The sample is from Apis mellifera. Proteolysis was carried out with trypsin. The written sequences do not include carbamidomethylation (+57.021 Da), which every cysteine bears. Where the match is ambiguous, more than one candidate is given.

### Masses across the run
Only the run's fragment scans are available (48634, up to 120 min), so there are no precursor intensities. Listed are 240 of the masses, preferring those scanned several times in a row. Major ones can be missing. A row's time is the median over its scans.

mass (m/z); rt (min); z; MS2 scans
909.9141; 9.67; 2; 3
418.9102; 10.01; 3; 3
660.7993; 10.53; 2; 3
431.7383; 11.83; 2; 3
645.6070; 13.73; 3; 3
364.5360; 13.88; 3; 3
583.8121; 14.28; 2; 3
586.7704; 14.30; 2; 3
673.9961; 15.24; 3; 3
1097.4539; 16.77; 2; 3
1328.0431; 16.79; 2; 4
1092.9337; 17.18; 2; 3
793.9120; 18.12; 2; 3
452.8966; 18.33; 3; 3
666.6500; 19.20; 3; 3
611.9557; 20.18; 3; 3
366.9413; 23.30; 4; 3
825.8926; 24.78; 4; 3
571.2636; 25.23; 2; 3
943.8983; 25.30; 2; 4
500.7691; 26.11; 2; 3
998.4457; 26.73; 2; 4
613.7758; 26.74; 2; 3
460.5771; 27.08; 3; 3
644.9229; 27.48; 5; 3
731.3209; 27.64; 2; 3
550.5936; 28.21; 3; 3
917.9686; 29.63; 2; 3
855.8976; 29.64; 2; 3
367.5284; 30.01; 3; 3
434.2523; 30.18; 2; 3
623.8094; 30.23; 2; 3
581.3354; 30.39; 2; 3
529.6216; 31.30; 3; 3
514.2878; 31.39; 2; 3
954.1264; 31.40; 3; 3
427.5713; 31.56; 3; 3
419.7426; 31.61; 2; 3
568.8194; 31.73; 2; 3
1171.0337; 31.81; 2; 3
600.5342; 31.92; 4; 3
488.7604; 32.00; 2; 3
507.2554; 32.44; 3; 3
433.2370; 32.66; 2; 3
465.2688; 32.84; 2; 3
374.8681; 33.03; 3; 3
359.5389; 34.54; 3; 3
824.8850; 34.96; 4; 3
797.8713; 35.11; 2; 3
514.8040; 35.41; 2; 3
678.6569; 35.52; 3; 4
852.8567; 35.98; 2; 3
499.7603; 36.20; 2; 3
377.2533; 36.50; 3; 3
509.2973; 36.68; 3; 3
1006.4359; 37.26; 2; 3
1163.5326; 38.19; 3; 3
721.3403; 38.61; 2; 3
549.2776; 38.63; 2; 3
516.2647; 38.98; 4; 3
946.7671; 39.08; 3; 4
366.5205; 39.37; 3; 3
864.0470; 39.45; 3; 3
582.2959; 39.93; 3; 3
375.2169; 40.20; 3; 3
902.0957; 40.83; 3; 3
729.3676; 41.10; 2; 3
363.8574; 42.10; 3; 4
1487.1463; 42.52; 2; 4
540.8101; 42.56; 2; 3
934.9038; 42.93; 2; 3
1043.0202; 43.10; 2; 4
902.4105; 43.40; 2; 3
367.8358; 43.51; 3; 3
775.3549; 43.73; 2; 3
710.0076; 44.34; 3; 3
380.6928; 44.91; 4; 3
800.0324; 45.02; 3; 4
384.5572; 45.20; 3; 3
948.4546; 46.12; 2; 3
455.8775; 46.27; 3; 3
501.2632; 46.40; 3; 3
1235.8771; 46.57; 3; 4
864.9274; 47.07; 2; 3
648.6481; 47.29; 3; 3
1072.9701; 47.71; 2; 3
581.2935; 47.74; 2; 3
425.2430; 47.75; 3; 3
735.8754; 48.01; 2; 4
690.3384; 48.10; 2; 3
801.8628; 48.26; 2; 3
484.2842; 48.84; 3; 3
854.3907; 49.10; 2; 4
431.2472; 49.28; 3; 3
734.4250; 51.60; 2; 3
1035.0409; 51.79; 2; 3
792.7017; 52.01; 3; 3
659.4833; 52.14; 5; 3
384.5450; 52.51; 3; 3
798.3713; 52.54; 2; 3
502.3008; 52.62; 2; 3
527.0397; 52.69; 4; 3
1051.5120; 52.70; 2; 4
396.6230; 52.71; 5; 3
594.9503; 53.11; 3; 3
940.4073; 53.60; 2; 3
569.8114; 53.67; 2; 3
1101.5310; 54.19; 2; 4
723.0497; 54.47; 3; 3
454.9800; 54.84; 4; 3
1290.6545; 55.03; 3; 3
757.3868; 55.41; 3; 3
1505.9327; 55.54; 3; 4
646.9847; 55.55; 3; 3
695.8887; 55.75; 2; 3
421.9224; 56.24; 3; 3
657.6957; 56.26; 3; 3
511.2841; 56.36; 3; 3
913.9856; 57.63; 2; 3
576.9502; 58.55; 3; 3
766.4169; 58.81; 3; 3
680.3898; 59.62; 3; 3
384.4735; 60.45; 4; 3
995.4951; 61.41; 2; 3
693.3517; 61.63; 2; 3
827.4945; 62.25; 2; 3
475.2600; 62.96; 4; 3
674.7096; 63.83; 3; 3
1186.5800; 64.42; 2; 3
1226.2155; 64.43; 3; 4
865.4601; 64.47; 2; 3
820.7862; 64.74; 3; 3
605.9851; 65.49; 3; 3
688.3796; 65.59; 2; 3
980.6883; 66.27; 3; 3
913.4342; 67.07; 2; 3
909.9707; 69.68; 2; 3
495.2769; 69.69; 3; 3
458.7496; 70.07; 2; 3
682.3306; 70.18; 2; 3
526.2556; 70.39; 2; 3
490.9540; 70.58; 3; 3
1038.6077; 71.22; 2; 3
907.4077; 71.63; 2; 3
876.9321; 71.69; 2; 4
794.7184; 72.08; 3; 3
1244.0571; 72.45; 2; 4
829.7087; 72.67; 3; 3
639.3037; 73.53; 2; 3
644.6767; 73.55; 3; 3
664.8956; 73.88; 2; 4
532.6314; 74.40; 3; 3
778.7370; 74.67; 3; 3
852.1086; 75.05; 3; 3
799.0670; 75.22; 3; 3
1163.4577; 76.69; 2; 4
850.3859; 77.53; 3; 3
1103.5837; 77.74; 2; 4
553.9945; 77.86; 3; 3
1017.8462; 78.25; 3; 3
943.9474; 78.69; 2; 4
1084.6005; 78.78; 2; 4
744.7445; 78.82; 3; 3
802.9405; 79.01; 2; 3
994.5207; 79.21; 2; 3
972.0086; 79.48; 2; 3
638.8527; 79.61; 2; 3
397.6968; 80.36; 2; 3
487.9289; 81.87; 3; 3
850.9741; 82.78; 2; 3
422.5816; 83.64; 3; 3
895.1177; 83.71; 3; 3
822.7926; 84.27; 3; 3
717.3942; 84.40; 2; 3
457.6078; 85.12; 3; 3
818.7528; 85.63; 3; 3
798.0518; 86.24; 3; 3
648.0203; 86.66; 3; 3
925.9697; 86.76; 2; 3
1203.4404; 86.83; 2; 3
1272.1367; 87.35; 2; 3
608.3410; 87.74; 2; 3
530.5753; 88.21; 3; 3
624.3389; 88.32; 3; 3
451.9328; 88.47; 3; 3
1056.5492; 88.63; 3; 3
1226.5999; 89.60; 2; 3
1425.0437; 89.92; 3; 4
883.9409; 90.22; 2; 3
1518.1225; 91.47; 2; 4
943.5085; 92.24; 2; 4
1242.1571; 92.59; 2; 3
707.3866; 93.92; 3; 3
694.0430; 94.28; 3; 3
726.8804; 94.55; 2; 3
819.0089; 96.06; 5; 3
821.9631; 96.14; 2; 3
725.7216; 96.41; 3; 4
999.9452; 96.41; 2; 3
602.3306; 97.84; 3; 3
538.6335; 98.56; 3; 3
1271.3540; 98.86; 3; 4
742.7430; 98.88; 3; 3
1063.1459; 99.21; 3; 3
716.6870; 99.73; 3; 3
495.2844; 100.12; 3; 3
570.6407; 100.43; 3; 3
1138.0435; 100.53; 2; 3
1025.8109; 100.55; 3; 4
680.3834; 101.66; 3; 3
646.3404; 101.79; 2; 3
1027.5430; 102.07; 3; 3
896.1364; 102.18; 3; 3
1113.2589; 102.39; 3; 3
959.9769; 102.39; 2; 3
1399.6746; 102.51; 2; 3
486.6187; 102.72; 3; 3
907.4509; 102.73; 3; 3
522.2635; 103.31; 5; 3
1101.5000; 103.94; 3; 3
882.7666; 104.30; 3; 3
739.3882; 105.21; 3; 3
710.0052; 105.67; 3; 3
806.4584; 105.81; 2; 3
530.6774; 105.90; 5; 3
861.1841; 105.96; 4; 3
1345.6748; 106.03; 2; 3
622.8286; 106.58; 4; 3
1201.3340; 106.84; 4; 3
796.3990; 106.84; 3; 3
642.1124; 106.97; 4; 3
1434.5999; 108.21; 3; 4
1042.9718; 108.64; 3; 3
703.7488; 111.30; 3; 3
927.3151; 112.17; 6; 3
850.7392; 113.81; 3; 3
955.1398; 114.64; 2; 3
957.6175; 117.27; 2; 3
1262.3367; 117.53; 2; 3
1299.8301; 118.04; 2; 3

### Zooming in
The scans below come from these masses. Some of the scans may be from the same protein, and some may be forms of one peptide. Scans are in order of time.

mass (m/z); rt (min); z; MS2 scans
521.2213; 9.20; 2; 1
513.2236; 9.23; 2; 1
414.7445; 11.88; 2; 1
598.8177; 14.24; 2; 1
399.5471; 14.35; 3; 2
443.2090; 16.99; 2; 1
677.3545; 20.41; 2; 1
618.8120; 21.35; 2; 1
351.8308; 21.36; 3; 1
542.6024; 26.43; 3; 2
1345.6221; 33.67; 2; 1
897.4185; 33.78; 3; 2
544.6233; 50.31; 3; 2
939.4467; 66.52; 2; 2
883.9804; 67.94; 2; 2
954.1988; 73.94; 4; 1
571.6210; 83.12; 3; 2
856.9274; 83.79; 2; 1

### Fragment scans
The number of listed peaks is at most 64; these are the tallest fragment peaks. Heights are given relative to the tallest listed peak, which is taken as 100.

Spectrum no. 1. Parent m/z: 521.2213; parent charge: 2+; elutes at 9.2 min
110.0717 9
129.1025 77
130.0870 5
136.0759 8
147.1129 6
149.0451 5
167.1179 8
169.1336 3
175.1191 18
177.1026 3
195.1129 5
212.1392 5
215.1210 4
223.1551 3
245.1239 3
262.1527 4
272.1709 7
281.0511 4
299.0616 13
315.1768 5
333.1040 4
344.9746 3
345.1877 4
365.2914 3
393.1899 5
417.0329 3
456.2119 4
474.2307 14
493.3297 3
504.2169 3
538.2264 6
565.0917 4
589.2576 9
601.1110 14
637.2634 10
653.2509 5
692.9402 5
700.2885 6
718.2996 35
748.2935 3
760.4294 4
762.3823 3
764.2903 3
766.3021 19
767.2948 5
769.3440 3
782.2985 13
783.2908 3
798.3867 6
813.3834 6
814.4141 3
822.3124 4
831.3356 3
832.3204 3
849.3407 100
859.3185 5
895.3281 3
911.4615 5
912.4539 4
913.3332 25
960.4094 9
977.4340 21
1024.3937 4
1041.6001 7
Candidate: KMEDEM[+15.9949]SR
Conf.: 65%
Alternative assignments: KM[+15.9949]EDEMSR, probability 25%
The site of the modification is ambiguous.
Explained peaks (first sequence): 175.1191: y(1) | 262.1527: y(2) | 538.2264: y(4) | 653.2509: y(5) | 782.2985: y(6) | 913.3332: y(7) | 504.2169: b(4) | 245.1239: y(2)-NH3 | 345.1877: y(3)-CH4SO | 474.2307: y(4)-CH4SO | 589.2576: y(5)-CH4SO | 718.2996: y(6)-CH4SO | 764.2903: y(6)-H2O | 849.3407: y(7)-CH4SO | 895.3281: y(7)-H2O

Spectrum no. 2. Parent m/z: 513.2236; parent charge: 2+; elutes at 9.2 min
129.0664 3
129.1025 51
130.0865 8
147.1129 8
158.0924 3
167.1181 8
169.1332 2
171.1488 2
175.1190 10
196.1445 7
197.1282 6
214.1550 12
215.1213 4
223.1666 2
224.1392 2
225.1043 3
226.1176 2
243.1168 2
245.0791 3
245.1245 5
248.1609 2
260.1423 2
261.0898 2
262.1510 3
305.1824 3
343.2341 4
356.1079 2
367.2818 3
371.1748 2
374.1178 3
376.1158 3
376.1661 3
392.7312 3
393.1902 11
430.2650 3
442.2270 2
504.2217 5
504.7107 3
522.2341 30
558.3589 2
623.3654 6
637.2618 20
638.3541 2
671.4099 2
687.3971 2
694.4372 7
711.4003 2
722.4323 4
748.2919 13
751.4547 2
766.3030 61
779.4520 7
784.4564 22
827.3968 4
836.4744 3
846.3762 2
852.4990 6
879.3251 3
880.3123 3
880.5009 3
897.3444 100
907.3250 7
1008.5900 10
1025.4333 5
Candidate: KMEDEMSR
Conf.: 99%
Explained peaks: 175.1190: y(1) | 262.1510: y(2) | 393.1902: y(3) | 522.2341: y(4) | 637.2618: y(5) | 766.3030: y(6) | 897.3444: y(7) | 260.1423: b(2) | 158.0924: y(1)-NH3 | 245.1245: y(2)-NH3 | 376.1661: y(3)-NH3 | 504.2217: y(4)-H2O | 748.2919: y(6)-H2O | 880.3123: y(7)-NH3 | 243.1168: b(2)-NH3 | 371.1748: b(3)-H2O | 504.7107: prec-NH3^2+ | 1025.4333: prec | 245.0791: ED internal | 261.0898: ME internal | 356.1079: EDE-H2O internal | 374.1178: EDE internal | 376.1158: MED internal

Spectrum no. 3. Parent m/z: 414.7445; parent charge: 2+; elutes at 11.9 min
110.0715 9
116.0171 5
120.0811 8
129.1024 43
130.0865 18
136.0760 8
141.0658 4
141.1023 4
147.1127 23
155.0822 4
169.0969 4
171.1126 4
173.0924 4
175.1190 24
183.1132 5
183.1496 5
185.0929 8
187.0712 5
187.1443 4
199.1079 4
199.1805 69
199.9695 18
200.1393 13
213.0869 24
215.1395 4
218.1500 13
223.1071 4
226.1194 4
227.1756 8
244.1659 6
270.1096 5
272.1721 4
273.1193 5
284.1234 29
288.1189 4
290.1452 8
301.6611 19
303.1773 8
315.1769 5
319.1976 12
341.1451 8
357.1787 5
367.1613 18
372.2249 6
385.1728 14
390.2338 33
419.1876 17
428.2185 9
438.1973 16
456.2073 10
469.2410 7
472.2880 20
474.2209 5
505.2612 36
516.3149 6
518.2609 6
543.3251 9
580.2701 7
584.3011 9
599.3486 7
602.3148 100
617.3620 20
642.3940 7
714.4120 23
Candidate: LLPDATAK
Conf.: 99%
Explained peaks: 147.1127: y(1) | 218.1500: y(2) | 319.1976: y(3) | 390.2338: y(4) | 505.2612: y(5) | 602.3148: y(6) | 301.6611: y(6)^2+ | 227.1756: b(2) | 129.1024: y(1)-H2O | 130.0865: y(1)-NH3 | 200.1393: y(2)-H2O | 372.2249: y(4)-H2O | 584.3011: y(6)-H2O | 199.1805: a(2) | 155.0822: AT-H2O internal | 173.0924: AT internal | 185.0929: PD-CO internal | 213.0869: PD internal | 270.1096: DAT-H2O internal | 284.1234: PDA internal | 288.1189: DAT internal | 385.1728: PDAT internal | 456.2073: PDATA internal
Probably co-isolated: ADVAPLSR, 2+, precursor 414.73. Ions: 175.1190: y(1) | 187.0712: b(2) | 357.1787: b(4) | 472.2880: y(4) | 543.3251: y(5) | 642.3940: y(6)

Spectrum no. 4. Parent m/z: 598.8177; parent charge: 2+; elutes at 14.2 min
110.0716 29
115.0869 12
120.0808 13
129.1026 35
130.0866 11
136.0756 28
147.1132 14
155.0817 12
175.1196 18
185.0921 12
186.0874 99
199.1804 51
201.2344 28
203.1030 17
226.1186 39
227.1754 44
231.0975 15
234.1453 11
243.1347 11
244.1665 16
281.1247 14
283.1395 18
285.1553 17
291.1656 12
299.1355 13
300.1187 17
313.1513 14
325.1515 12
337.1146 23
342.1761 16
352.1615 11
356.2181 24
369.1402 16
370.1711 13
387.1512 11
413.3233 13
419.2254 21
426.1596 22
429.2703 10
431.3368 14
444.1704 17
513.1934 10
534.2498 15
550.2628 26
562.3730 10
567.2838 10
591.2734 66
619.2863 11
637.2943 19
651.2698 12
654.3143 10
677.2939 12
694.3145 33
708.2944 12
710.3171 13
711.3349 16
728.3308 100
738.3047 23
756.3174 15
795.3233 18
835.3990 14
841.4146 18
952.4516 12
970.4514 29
Candidate: LLELHGDGAGSK
Conf.: 99%
Explained peaks: 147.1132: y(1) | 234.1453: y(2) | 291.1656: y(3) | 419.2254: y(5) | 534.2498: y(6) | 591.2734: y(7) | 728.3308: y(8) | 841.4146: y(9) | 970.4514: y(10) | 227.1754: b(2) | 356.2181: b(3) | 129.1026: y(1)-H2O | 130.0866: y(1)-NH3 | 710.3171: y(8)-H2O | 952.4516: y(10)-H2O | 199.1804: a(2) | 186.0874: GAG internal | 110.0716: imm(H)

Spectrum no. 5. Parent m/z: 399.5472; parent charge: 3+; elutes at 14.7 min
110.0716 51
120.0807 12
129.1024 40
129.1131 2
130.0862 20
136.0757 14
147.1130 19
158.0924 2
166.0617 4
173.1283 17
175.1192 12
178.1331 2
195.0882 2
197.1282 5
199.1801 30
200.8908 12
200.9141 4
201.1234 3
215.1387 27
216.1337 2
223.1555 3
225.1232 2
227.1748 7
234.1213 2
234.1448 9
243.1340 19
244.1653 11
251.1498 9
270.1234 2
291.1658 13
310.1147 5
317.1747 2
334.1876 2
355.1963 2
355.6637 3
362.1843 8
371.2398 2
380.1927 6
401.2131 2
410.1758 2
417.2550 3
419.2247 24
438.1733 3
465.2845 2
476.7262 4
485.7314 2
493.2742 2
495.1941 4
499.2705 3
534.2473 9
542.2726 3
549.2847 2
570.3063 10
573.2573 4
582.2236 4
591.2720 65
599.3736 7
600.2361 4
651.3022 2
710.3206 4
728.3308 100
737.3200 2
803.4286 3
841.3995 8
Same neutral mass as scan 4, in a different charge state and at about the same time. Recurring here: scan 4's b(2), y(1), y(2), y(3), y(5), y(6), y(7) and y(8).
Candidate: LLELHGDGAGSK
Conf.: 99%
Explained peaks: 147.1130: y(1) | 234.1448: y(2) | 291.1658: y(3) | 419.2247: y(5) | 534.2473: y(6) | 591.2720: y(7) | 728.3308: y(8) | 485.7314: y(10)^2+ | 542.2726: y(11)^2+ | 227.1748: b(2) | 129.1024: y(1)-H2O | 130.0862: y(1)-NH3 | 216.1337: y(2)-H2O | 401.2131: y(5)-H2O | 573.2573: y(7)-H2O | 710.3206: y(8)-H2O | 355.6637: y(8)-H2O^2+ | 476.7262: y(10)-H2O^2+ | 199.1801: a(2) | 195.0882: HG internal | 215.1387: LE-CO internal | 223.1555: LH-CO internal | 225.1232: LE-H2O internal | 243.1340: LE internal | 251.1498: LH internal | 310.1147: HGD internal | 362.1843: ELH-H2O internal | 380.1927: ELH internal | 493.2742: LELH internal | 110.0716: imm(H)

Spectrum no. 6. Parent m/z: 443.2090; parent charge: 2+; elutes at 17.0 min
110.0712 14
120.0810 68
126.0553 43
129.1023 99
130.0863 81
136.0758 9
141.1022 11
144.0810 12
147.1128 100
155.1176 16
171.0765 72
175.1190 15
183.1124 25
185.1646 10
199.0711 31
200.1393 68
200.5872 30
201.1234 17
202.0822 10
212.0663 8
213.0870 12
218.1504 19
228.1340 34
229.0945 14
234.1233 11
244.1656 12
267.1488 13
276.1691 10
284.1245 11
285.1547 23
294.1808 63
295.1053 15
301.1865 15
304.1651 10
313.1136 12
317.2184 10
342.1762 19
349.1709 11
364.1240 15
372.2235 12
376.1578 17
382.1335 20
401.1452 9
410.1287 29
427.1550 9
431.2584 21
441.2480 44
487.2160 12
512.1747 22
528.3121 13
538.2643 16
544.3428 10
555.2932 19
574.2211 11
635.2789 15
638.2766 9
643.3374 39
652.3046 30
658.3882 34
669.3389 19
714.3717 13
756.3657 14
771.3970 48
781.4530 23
Candidate: ESNNFFK
Conf.: 98%
Explained peaks: 147.1128: y(1) | 294.1808: y(2) | 441.2480: y(3) | 555.2932: y(4) | 669.3389: y(5) | 756.3657: y(6) | 129.1023: y(1)-H2O | 130.0863: y(1)-NH3 | 276.1691: y(2)-H2O | 538.2643: y(4)-NH3 | 652.3046: y(5)-NH3 | 199.0711: b(2)-H2O | 313.1136: b(3)-H2O | 427.1550: b(4)-H2O | 574.2211: b(5)-H2O | 120.0810: imm(F)

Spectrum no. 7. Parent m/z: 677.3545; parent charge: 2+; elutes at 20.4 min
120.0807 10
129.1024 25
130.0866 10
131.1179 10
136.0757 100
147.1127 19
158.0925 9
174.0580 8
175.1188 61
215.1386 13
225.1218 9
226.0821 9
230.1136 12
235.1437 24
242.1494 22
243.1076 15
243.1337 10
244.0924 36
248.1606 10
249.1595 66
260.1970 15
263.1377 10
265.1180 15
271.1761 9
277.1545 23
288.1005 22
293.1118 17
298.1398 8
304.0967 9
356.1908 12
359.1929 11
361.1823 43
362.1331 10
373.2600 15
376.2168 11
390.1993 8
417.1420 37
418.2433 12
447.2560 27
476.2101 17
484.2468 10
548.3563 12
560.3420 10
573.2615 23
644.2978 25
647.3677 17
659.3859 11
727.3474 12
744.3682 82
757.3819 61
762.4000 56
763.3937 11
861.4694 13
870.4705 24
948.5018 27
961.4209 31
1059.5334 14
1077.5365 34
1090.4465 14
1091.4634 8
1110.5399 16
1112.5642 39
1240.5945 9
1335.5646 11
Candidate: no peptide assigned

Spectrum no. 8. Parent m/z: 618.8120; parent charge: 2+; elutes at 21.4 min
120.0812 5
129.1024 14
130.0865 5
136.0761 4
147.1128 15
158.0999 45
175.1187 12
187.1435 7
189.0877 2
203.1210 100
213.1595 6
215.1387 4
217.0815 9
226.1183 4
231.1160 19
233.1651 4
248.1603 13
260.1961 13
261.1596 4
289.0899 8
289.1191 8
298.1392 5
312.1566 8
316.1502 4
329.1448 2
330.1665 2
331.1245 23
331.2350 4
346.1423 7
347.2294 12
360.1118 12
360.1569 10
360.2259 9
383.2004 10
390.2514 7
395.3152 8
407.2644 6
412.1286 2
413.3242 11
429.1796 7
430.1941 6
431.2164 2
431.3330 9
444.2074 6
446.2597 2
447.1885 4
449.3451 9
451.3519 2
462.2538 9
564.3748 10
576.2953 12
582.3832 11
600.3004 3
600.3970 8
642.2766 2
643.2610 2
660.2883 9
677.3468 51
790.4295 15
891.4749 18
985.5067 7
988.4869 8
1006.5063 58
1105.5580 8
Candidate: MVDTITNDVTK
Conf.: 99%
Explained peaks: 147.1128: y(1) | 248.1603: y(2) | 347.2294: y(3) | 462.2538: y(4) | 576.2953: y(5) | 677.3468: y(6) | 790.4295: y(7) | 891.4749: y(8) | 1006.5063: y(9) | 1105.5580: y(10) | 231.1160: b(2) | 346.1423: b(3) | 447.1885: b(4) | 129.1024: y(1)-H2O | 130.0865: y(1)-NH3 | 330.1665: y(6)-H2O^2+ | 988.4869: y(9)-H2O | 429.1796: b(4)-H2O | 203.1210: a(2) | 187.1435: TI-CO internal | 189.0877: DT-CO internal | 215.1387: TI internal | 217.0815: DT internal | 298.1392: VDT-H2O internal | 316.1502: VDT internal | 329.1448: NDV internal | 331.1245: TND internal | 430.1941: TNDV internal | 431.2164: DTIT internal | 444.2074: ITND internal

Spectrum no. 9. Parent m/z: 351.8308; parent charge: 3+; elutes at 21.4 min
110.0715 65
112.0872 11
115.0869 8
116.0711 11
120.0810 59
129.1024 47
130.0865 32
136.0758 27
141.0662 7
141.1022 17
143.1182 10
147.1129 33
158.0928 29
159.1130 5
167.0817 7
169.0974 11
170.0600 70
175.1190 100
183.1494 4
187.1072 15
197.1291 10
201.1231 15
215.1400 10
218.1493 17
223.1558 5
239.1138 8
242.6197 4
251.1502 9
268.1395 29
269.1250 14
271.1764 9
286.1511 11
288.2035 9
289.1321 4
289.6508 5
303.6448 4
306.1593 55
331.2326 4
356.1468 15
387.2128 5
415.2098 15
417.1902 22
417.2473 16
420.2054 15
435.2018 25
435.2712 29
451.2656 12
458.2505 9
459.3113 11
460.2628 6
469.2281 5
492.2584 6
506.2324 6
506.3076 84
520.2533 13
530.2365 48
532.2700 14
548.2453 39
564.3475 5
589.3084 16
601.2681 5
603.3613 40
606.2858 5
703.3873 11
Candidate: ERFDAEMR
Conf.: 99%
Explained peaks: 175.1190: y(1) | 306.1593: y(2) | 435.2018: y(3) | 286.1511: b(2) | 548.2453: b(4) | 158.0928: y(1)-NH3 | 289.1321: y(2)-NH3 | 417.1902: y(3)-H2O | 268.1395: b(2)-H2O | 269.1250: b(2)-NH3 | 415.2098: b(3)-H2O | 530.2365: b(4)-H2O | 601.2681: b(5)-H2O | 520.2533: a(4) | 112.0872: imm(R-NH3) | 120.0810: imm(F)

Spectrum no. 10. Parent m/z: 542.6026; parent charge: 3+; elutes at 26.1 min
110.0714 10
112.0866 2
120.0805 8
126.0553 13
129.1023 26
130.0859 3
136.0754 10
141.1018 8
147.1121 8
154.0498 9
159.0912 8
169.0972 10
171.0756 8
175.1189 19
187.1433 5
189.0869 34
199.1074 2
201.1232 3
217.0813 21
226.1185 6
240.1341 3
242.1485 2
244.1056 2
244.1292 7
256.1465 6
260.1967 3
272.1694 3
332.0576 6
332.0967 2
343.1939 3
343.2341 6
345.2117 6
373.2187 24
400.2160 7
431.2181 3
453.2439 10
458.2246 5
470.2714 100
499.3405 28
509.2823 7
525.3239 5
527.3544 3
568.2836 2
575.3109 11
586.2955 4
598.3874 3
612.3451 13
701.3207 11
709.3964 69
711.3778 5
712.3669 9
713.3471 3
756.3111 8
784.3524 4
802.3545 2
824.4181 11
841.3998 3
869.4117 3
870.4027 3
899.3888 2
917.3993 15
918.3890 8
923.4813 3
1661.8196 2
Candidate: SEGWDKVDPAAPPTR
Conf.: 99%
Explained peaks: 175.1189: y(1) | 373.2187: y(3) | 470.2714: y(4) | 612.3451: y(6) | 709.3964: y(7) | 824.4181: y(8) | 217.0813: b(2) | 917.3993: b(8) | 453.2439: y(4)-NH3 | 899.3888: b(8)-H2O | 189.0869: a(2) | 141.1018: PA-CO internal | 169.0972: PA internal | 199.1074: PT internal | 240.1341: PAA internal | 244.1056: GW internal | 244.1292: DK internal | 343.1939: DKV internal | 458.2246: DKVD internal | 112.0866: imm(R-NH3) | 159.0912: imm(W)

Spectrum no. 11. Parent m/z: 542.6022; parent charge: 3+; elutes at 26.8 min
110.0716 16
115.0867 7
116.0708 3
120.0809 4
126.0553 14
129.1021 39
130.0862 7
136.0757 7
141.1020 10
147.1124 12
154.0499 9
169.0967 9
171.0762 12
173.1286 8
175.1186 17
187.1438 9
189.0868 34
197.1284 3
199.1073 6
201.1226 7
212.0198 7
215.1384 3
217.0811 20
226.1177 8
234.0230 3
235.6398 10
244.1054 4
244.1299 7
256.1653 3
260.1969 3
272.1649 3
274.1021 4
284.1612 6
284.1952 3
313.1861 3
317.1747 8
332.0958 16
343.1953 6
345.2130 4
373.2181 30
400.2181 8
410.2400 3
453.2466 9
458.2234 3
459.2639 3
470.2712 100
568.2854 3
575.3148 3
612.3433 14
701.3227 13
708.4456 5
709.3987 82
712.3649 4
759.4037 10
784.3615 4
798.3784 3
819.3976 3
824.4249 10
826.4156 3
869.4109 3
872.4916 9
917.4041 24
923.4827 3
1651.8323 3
The same precursor as scan 10. The peaks in common include that scan's b(2), b(8), y(1), y(3), y(4), y(6), y(7) and y(8).
Candidate: SEGWDKVDPAAPPTR
Conf.: 99%
Explained peaks: 175.1186: y(1) | 373.2181: y(3) | 470.2712: y(4) | 235.6398: y(4)^2+ | 612.3433: y(6) | 709.3987: y(7) | 824.4249: y(8) | 217.0811: b(2) | 274.1021: b(3) | 917.4041: b(8) | 453.2466: y(4)-NH3 | 784.3615: b(7)-H2O | 189.0868: a(2) | 141.1020: PA-CO internal | 169.0967: PA internal | 199.1073: PT internal | 244.1054: GW internal | 244.1299: DK internal | 343.1953: DKV internal | 458.2234: DKVD internal

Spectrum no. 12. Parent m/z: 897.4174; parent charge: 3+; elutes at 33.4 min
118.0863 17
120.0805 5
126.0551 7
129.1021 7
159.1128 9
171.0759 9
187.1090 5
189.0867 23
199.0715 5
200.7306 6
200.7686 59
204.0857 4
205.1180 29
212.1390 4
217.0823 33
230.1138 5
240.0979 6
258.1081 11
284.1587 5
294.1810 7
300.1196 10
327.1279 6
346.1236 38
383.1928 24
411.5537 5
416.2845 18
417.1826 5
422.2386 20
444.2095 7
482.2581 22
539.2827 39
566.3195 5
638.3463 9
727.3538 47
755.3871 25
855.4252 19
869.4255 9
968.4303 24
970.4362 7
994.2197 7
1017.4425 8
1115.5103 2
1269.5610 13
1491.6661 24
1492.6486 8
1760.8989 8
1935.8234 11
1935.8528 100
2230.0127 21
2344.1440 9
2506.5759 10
Candidate: SEEVGESGSKVDRPEGYEPPVQESV
Conf.: 60%
Alternative assignments: another sequence or form, probability 40%
Explained peaks: 118.0863: y(1) | 205.1180: y(2) | 755.3871: y(7) | 217.0823: b(2) | 346.1236: b(3) | 1935.8528: b(18) | 968.4303: b(18)^2+ | 187.1090: y(2)-H2O | 444.2095: y(4)-H2O | 199.0715: b(2)-H2O | 189.0867: a(2) | 294.1810: PPV internal | 422.2386: PPVQ internal

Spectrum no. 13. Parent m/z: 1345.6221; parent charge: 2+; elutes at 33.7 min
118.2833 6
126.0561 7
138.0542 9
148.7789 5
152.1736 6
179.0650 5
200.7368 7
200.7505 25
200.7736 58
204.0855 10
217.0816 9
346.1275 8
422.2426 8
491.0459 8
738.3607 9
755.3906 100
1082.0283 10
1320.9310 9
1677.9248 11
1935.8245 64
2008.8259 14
Candidate: SEEVGESGSKVDRPEGYEPPVQESV
Conf.: 60%
Alternative assignments: another sequence or form, probability 40%
Explained peaks: 755.3906: y(7) | 217.0816: b(2) | 346.1275: b(3) | 1935.8245: b(18) | 738.3607: y(7)-NH3 | 422.2426: PPVQ internal

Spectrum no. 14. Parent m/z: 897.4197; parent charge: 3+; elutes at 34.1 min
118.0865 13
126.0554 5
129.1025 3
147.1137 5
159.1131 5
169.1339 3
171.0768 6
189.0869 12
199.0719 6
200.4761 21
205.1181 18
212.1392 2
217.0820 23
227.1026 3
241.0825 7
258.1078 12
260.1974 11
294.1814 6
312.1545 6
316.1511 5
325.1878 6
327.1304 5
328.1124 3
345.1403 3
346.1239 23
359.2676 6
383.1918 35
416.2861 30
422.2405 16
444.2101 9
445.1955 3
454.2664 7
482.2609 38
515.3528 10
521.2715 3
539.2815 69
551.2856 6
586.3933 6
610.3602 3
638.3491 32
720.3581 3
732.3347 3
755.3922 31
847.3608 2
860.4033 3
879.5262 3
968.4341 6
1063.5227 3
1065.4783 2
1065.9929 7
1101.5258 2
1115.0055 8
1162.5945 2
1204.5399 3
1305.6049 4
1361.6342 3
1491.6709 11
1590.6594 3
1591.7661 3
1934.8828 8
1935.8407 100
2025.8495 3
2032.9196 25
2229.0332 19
Candidate: SEEVGESGSKVDRPEGYEPPVQESV
Conf.: 90%
Explained peaks: 118.0865: y(1) | 205.1181: y(2) | 755.3922: y(7) | 217.0820: b(2) | 346.1239: b(3) | 445.1955: b(4) | 1204.5399: b(12) | 1935.8407: b(18) | 968.4341: b(18)^2+ | 2032.9196: b(19) | 1065.4783: b(20)^2+ | 2229.0332: b(21) | 1115.0055: b(21)^2+ | 316.1511: y(3)-H2O | 444.2101: y(4)-H2O | 199.0719: b(2)-H2O | 328.1124: b(3)-H2O | 189.0869: a(2) | 227.1026: PE internal | 258.1078: QE internal | 294.1814: PPV internal | 325.1878: PVQ internal | 327.1304: QES-H2O internal | 345.1403: QES internal | 422.2405: PPVQ internal | 551.2856: PPVQE internal

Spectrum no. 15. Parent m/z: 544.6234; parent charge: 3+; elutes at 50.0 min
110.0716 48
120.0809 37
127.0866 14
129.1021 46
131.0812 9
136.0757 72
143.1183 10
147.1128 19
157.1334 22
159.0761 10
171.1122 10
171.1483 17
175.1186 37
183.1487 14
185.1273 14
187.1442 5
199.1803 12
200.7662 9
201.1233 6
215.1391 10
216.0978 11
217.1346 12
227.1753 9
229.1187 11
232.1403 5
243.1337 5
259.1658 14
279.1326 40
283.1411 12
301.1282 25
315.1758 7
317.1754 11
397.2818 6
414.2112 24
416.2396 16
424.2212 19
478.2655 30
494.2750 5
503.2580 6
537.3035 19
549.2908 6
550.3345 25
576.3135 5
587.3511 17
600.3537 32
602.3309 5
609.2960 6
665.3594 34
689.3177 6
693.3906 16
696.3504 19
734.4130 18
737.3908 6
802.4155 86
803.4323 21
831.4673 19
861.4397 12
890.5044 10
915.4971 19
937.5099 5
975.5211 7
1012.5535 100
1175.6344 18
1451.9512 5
Candidate: ASQGIYPLHDVYIR
Conf.: 99%
Explained peaks: 175.1186: y(1) | 550.3345: y(4) | 665.3594: y(5) | 802.4155: y(6) | 915.4971: y(7) | 1012.5535: y(8) | 1175.6344: y(9) | 737.3908: y(12)^2+ | 159.0761: b(2) | 131.0812: a(2) | 110.0716: imm(H) | 136.0757: imm(Y)

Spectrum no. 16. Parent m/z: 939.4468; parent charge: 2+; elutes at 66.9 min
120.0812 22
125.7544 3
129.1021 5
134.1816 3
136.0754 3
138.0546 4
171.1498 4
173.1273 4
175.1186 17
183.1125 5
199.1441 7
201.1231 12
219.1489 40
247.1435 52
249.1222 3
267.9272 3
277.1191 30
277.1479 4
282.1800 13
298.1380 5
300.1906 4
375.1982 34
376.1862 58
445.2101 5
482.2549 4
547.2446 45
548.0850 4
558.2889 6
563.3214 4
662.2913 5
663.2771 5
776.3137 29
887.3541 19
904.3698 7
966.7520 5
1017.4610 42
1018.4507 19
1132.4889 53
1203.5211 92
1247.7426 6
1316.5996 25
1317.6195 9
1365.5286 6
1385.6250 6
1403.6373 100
Candidate: VFEVSLADLQNDGDAER
Conf.: 99%
Explained peaks: 175.1186: y(1) | 375.1982: y(3) | 547.2446: y(5) | 776.3137: y(7) | 904.3698: y(8) | 1017.4610: y(9) | 1132.4889: y(10) | 1203.5211: y(11) | 1316.5996: y(12) | 1403.6373: y(13) | 247.1435: b(2) | 376.1862: b(3) | 887.3541: y(8)-NH3 | 1385.6250: y(13)-H2O | 219.1489: a(2) | 173.1273: SL-CO internal | 183.1125: SL-H2O internal | 201.1231: SL internal | 249.1222: FE-CO internal | 277.1191: FE internal | 282.1800: VSL-H2O internal | 300.1906: VSL internal | 120.0812: imm(F)

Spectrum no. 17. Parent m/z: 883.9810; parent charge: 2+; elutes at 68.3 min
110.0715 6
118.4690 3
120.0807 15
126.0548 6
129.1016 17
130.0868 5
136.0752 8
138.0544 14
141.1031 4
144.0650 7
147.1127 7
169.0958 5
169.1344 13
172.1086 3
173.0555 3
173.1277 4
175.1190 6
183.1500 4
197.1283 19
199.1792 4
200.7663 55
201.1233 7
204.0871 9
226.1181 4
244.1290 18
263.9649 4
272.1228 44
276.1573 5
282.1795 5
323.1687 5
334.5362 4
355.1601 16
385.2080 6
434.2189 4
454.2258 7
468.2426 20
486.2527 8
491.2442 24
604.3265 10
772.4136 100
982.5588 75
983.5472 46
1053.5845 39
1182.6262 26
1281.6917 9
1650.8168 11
Candidate: DGVLTVEAPLPAIGTGEK
Conf.: 99%
Explained peaks: 147.1127: y(1) | 276.1573: y(2) | 434.2189: y(4) | 491.2442: y(5) | 604.3265: y(6) | 772.4136: y(8) | 982.5588: y(10) | 1053.5845: y(11) | 1182.6262: y(12) | 1281.6917: y(13) | 173.0555: b(2) | 272.1228: b(3) | 385.2080: b(4) | 486.2527: b(5) | 129.1016: y(1)-H2O | 130.0868: y(1)-NH3 | 468.2426: b(5)-H2O | 244.1290: a(3) | 141.1031: AP-CO internal | 169.0958: AP internal | 173.1277: TV-CO internal | 201.1233: TV internal | 282.1795: APL internal

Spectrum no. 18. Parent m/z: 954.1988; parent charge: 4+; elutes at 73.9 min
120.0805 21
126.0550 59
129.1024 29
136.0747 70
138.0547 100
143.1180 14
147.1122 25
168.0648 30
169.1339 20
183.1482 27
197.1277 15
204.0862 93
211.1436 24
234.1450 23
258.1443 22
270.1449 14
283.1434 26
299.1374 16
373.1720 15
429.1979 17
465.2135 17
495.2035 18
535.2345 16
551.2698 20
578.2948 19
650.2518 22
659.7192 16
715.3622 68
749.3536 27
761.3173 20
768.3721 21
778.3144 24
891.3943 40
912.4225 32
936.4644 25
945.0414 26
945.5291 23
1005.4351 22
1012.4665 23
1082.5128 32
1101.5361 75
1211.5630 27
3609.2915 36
Candidate: STTTQSTQNSSLSPPHDSAWLDGLNSPLIQDEGDSK
Conf.: 60%
Alternative assignments: another sequence or form, probability 40%
Explained peaks: 147.1122: y(1) | 234.1450: y(2) | 535.2345: y(5) | 650.2518: y(6) | 778.3144: y(7) | 891.3943: y(8) | 1101.5361: y(10) | 551.2698: y(10)^2+ | 129.1024: y(1)-H2O | 373.1720: b(4)-H2O

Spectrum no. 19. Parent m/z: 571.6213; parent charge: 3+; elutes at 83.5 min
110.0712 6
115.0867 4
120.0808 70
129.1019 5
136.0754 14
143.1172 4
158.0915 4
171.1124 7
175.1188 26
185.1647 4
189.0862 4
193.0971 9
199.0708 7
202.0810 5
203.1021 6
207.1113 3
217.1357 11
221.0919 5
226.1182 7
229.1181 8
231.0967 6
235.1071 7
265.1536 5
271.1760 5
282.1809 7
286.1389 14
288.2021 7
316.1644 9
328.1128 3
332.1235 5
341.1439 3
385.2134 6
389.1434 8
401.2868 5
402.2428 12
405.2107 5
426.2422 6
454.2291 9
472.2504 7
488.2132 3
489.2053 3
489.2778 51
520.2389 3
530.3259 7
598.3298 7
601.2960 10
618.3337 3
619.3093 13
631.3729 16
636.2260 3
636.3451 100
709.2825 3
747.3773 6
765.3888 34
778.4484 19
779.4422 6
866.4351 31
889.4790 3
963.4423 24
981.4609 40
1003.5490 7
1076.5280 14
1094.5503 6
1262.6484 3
Candidate: LGDFSVIDTEFSNIR
Conf.: 99%
Explained peaks: 175.1188: y(1) | 288.2021: y(2) | 402.2428: y(3) | 489.2778: y(4) | 636.3451: y(5) | 765.3888: y(6) | 866.4351: y(7) | 981.4609: y(8) | 1094.5503: y(9) | 171.1124: b(2) | 286.1389: b(3) | 520.2389: b(5) | 619.3093: b(6) | 158.0915: y(1)-NH3 | 271.1760: y(2)-NH3 | 472.2504: y(4)-NH3 | 618.3337: y(5)-H2O | 747.3773: y(6)-H2O | 963.4423: y(8)-H2O | 1076.5280: y(9)-H2O | 601.2960: b(6)-H2O | 143.1172: a(2) | 202.0810: SN internal | 203.1021: TE-CO internal | 207.1113: FS-CO internal | 229.1181: ID internal | 231.0967: TE internal | 235.1071: FS internal | 120.0808: imm(F)

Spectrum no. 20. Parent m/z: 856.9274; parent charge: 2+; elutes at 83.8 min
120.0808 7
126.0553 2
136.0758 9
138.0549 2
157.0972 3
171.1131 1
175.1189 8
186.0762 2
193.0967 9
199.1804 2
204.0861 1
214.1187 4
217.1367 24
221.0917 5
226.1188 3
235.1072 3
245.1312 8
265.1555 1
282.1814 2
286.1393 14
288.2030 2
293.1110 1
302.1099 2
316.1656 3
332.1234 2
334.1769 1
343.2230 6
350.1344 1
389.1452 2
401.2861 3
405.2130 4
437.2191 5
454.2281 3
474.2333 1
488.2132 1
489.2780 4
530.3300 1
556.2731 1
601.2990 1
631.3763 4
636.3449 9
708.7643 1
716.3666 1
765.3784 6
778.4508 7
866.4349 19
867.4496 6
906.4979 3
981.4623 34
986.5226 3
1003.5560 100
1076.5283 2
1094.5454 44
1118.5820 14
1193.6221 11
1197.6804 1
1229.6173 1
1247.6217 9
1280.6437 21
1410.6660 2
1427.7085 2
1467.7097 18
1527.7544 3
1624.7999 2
Same neutral mass as scan 19, at another charge and at about the same time. Recurring here: scan 19's b(3), y(1), y(2), y(4), y(5), y(7), y(8) and y(9).
Candidate: LGDFSVIDTEFSNIR
Conf.: 99%
Explained peaks: 175.1189: y(1) | 288.2030: y(2) | 489.2780: y(4) | 636.3449: y(5) | 866.4349: y(7) | 981.4623: y(8) | 1094.5454: y(9) | 1193.6221: y(10) | 1280.6437: y(11) | 1427.7085: y(12) | 171.1131: b(2) | 286.1393: b(3) | 1076.5283: y(9)-H2O | 601.2990: b(6)-H2O | 316.1656: FSV-H2O internal | 332.1234: DFS-H2O internal | 334.1769: FSV internal | 350.1344: DFS internal | 120.0808: imm(F)

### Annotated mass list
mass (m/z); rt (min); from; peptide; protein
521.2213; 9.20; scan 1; KMEDEM[+15.9949]SR (site uncertain); Alpha-crystallin B chain isoform X1 (A0A7M7R4W5)
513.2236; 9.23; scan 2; KMEDEMSR; Alpha-crystallin B chain isoform X1 (A0A7M7R4W5)
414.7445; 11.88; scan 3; LLPDATAK; Small ribosomal subunit protein eS1 (A0A7M7LNL6)
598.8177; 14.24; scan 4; LLELHGDGAGSK; Small ribosomal subunit protein eS1 (A0A7M7LNL6)
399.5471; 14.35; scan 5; LLELHGDGAGSK; Small ribosomal subunit protein eS1 (A0A7M7LNL6)
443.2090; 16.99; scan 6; ESNNFFK; Alpha-crystallin B chain isoform X1 (A0A7M7R4W5)
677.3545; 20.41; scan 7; unassigned; -
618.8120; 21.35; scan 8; MVDTITNDVTK; Small ribosomal subunit protein eS1 (A0A7M7LNL6)
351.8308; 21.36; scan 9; ERFDAEMR; Alpha-crystallin B chain isoform X1 (A0A7M7R4W5)
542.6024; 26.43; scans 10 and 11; SEGWDKVDPAAPPTR; Alpha-crystallin B chain isoform X1 (A0A7M7R4W5)
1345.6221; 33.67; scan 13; SEEVGESGSKVDRPEGYEPPVQESV (uncertain); Small ribosomal subunit protein eS1 (A0A7M7LNL6), if the peptide is right
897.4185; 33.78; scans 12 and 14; SEEVGESGSKVDRPEGYEPPVQESV; Small ribosomal subunit protein eS1 (A0A7M7LNL6)
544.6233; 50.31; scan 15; ASQGIYPLHDVYIR; Small ribosomal subunit protein eS1 (A0A7M7LNL6)
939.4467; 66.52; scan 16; VFEVSLADLQNDGDAER; Small ribosomal subunit protein eS1 (A0A7M7LNL6)
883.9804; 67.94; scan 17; DGVLTVEAPLPAIGTGEK; Alpha-crystallin B chain isoform X1 (A0A7M7R4W5)
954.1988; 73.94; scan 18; STTTQSTQNSSLSPPHDSAWLDGLNSPLIQDEGDSK (uncertain); Alpha-crystallin B chain isoform X1 (A0A7M7R4W5), if the peptide is right
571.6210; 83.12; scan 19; LGDFSVIDTEFSNIR; Alpha-crystallin B chain isoform X1 (A0A7M7R4W5)
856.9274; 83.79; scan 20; LGDFSVIDTEFSNIR; Alpha-crystallin B chain isoform X1 (A0A7M7R4W5)

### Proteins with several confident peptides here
- Scans 1, 2, 6, 9, 10, 11, 17, 19 and 20: 6 peptides of Alpha-crystallin B chain isoform X1 (LOC408875, A0A7M7R4W5). These scans cover residues 14-44, 53-59, 80-94 and 203-220 of its 227 residues. Scan 18 may belong here too.
- Scans 3, 4, 5, 8, 14, 15 and 16: 6 peptides of Small ribosomal subunit protein eS1 (413296, A0A7M7LNL6). These scans cover residues 66-82, 171-181, 191-198, 203-216 and 231-267 of its 267 residues. Scans 12 and 13 may belong here too.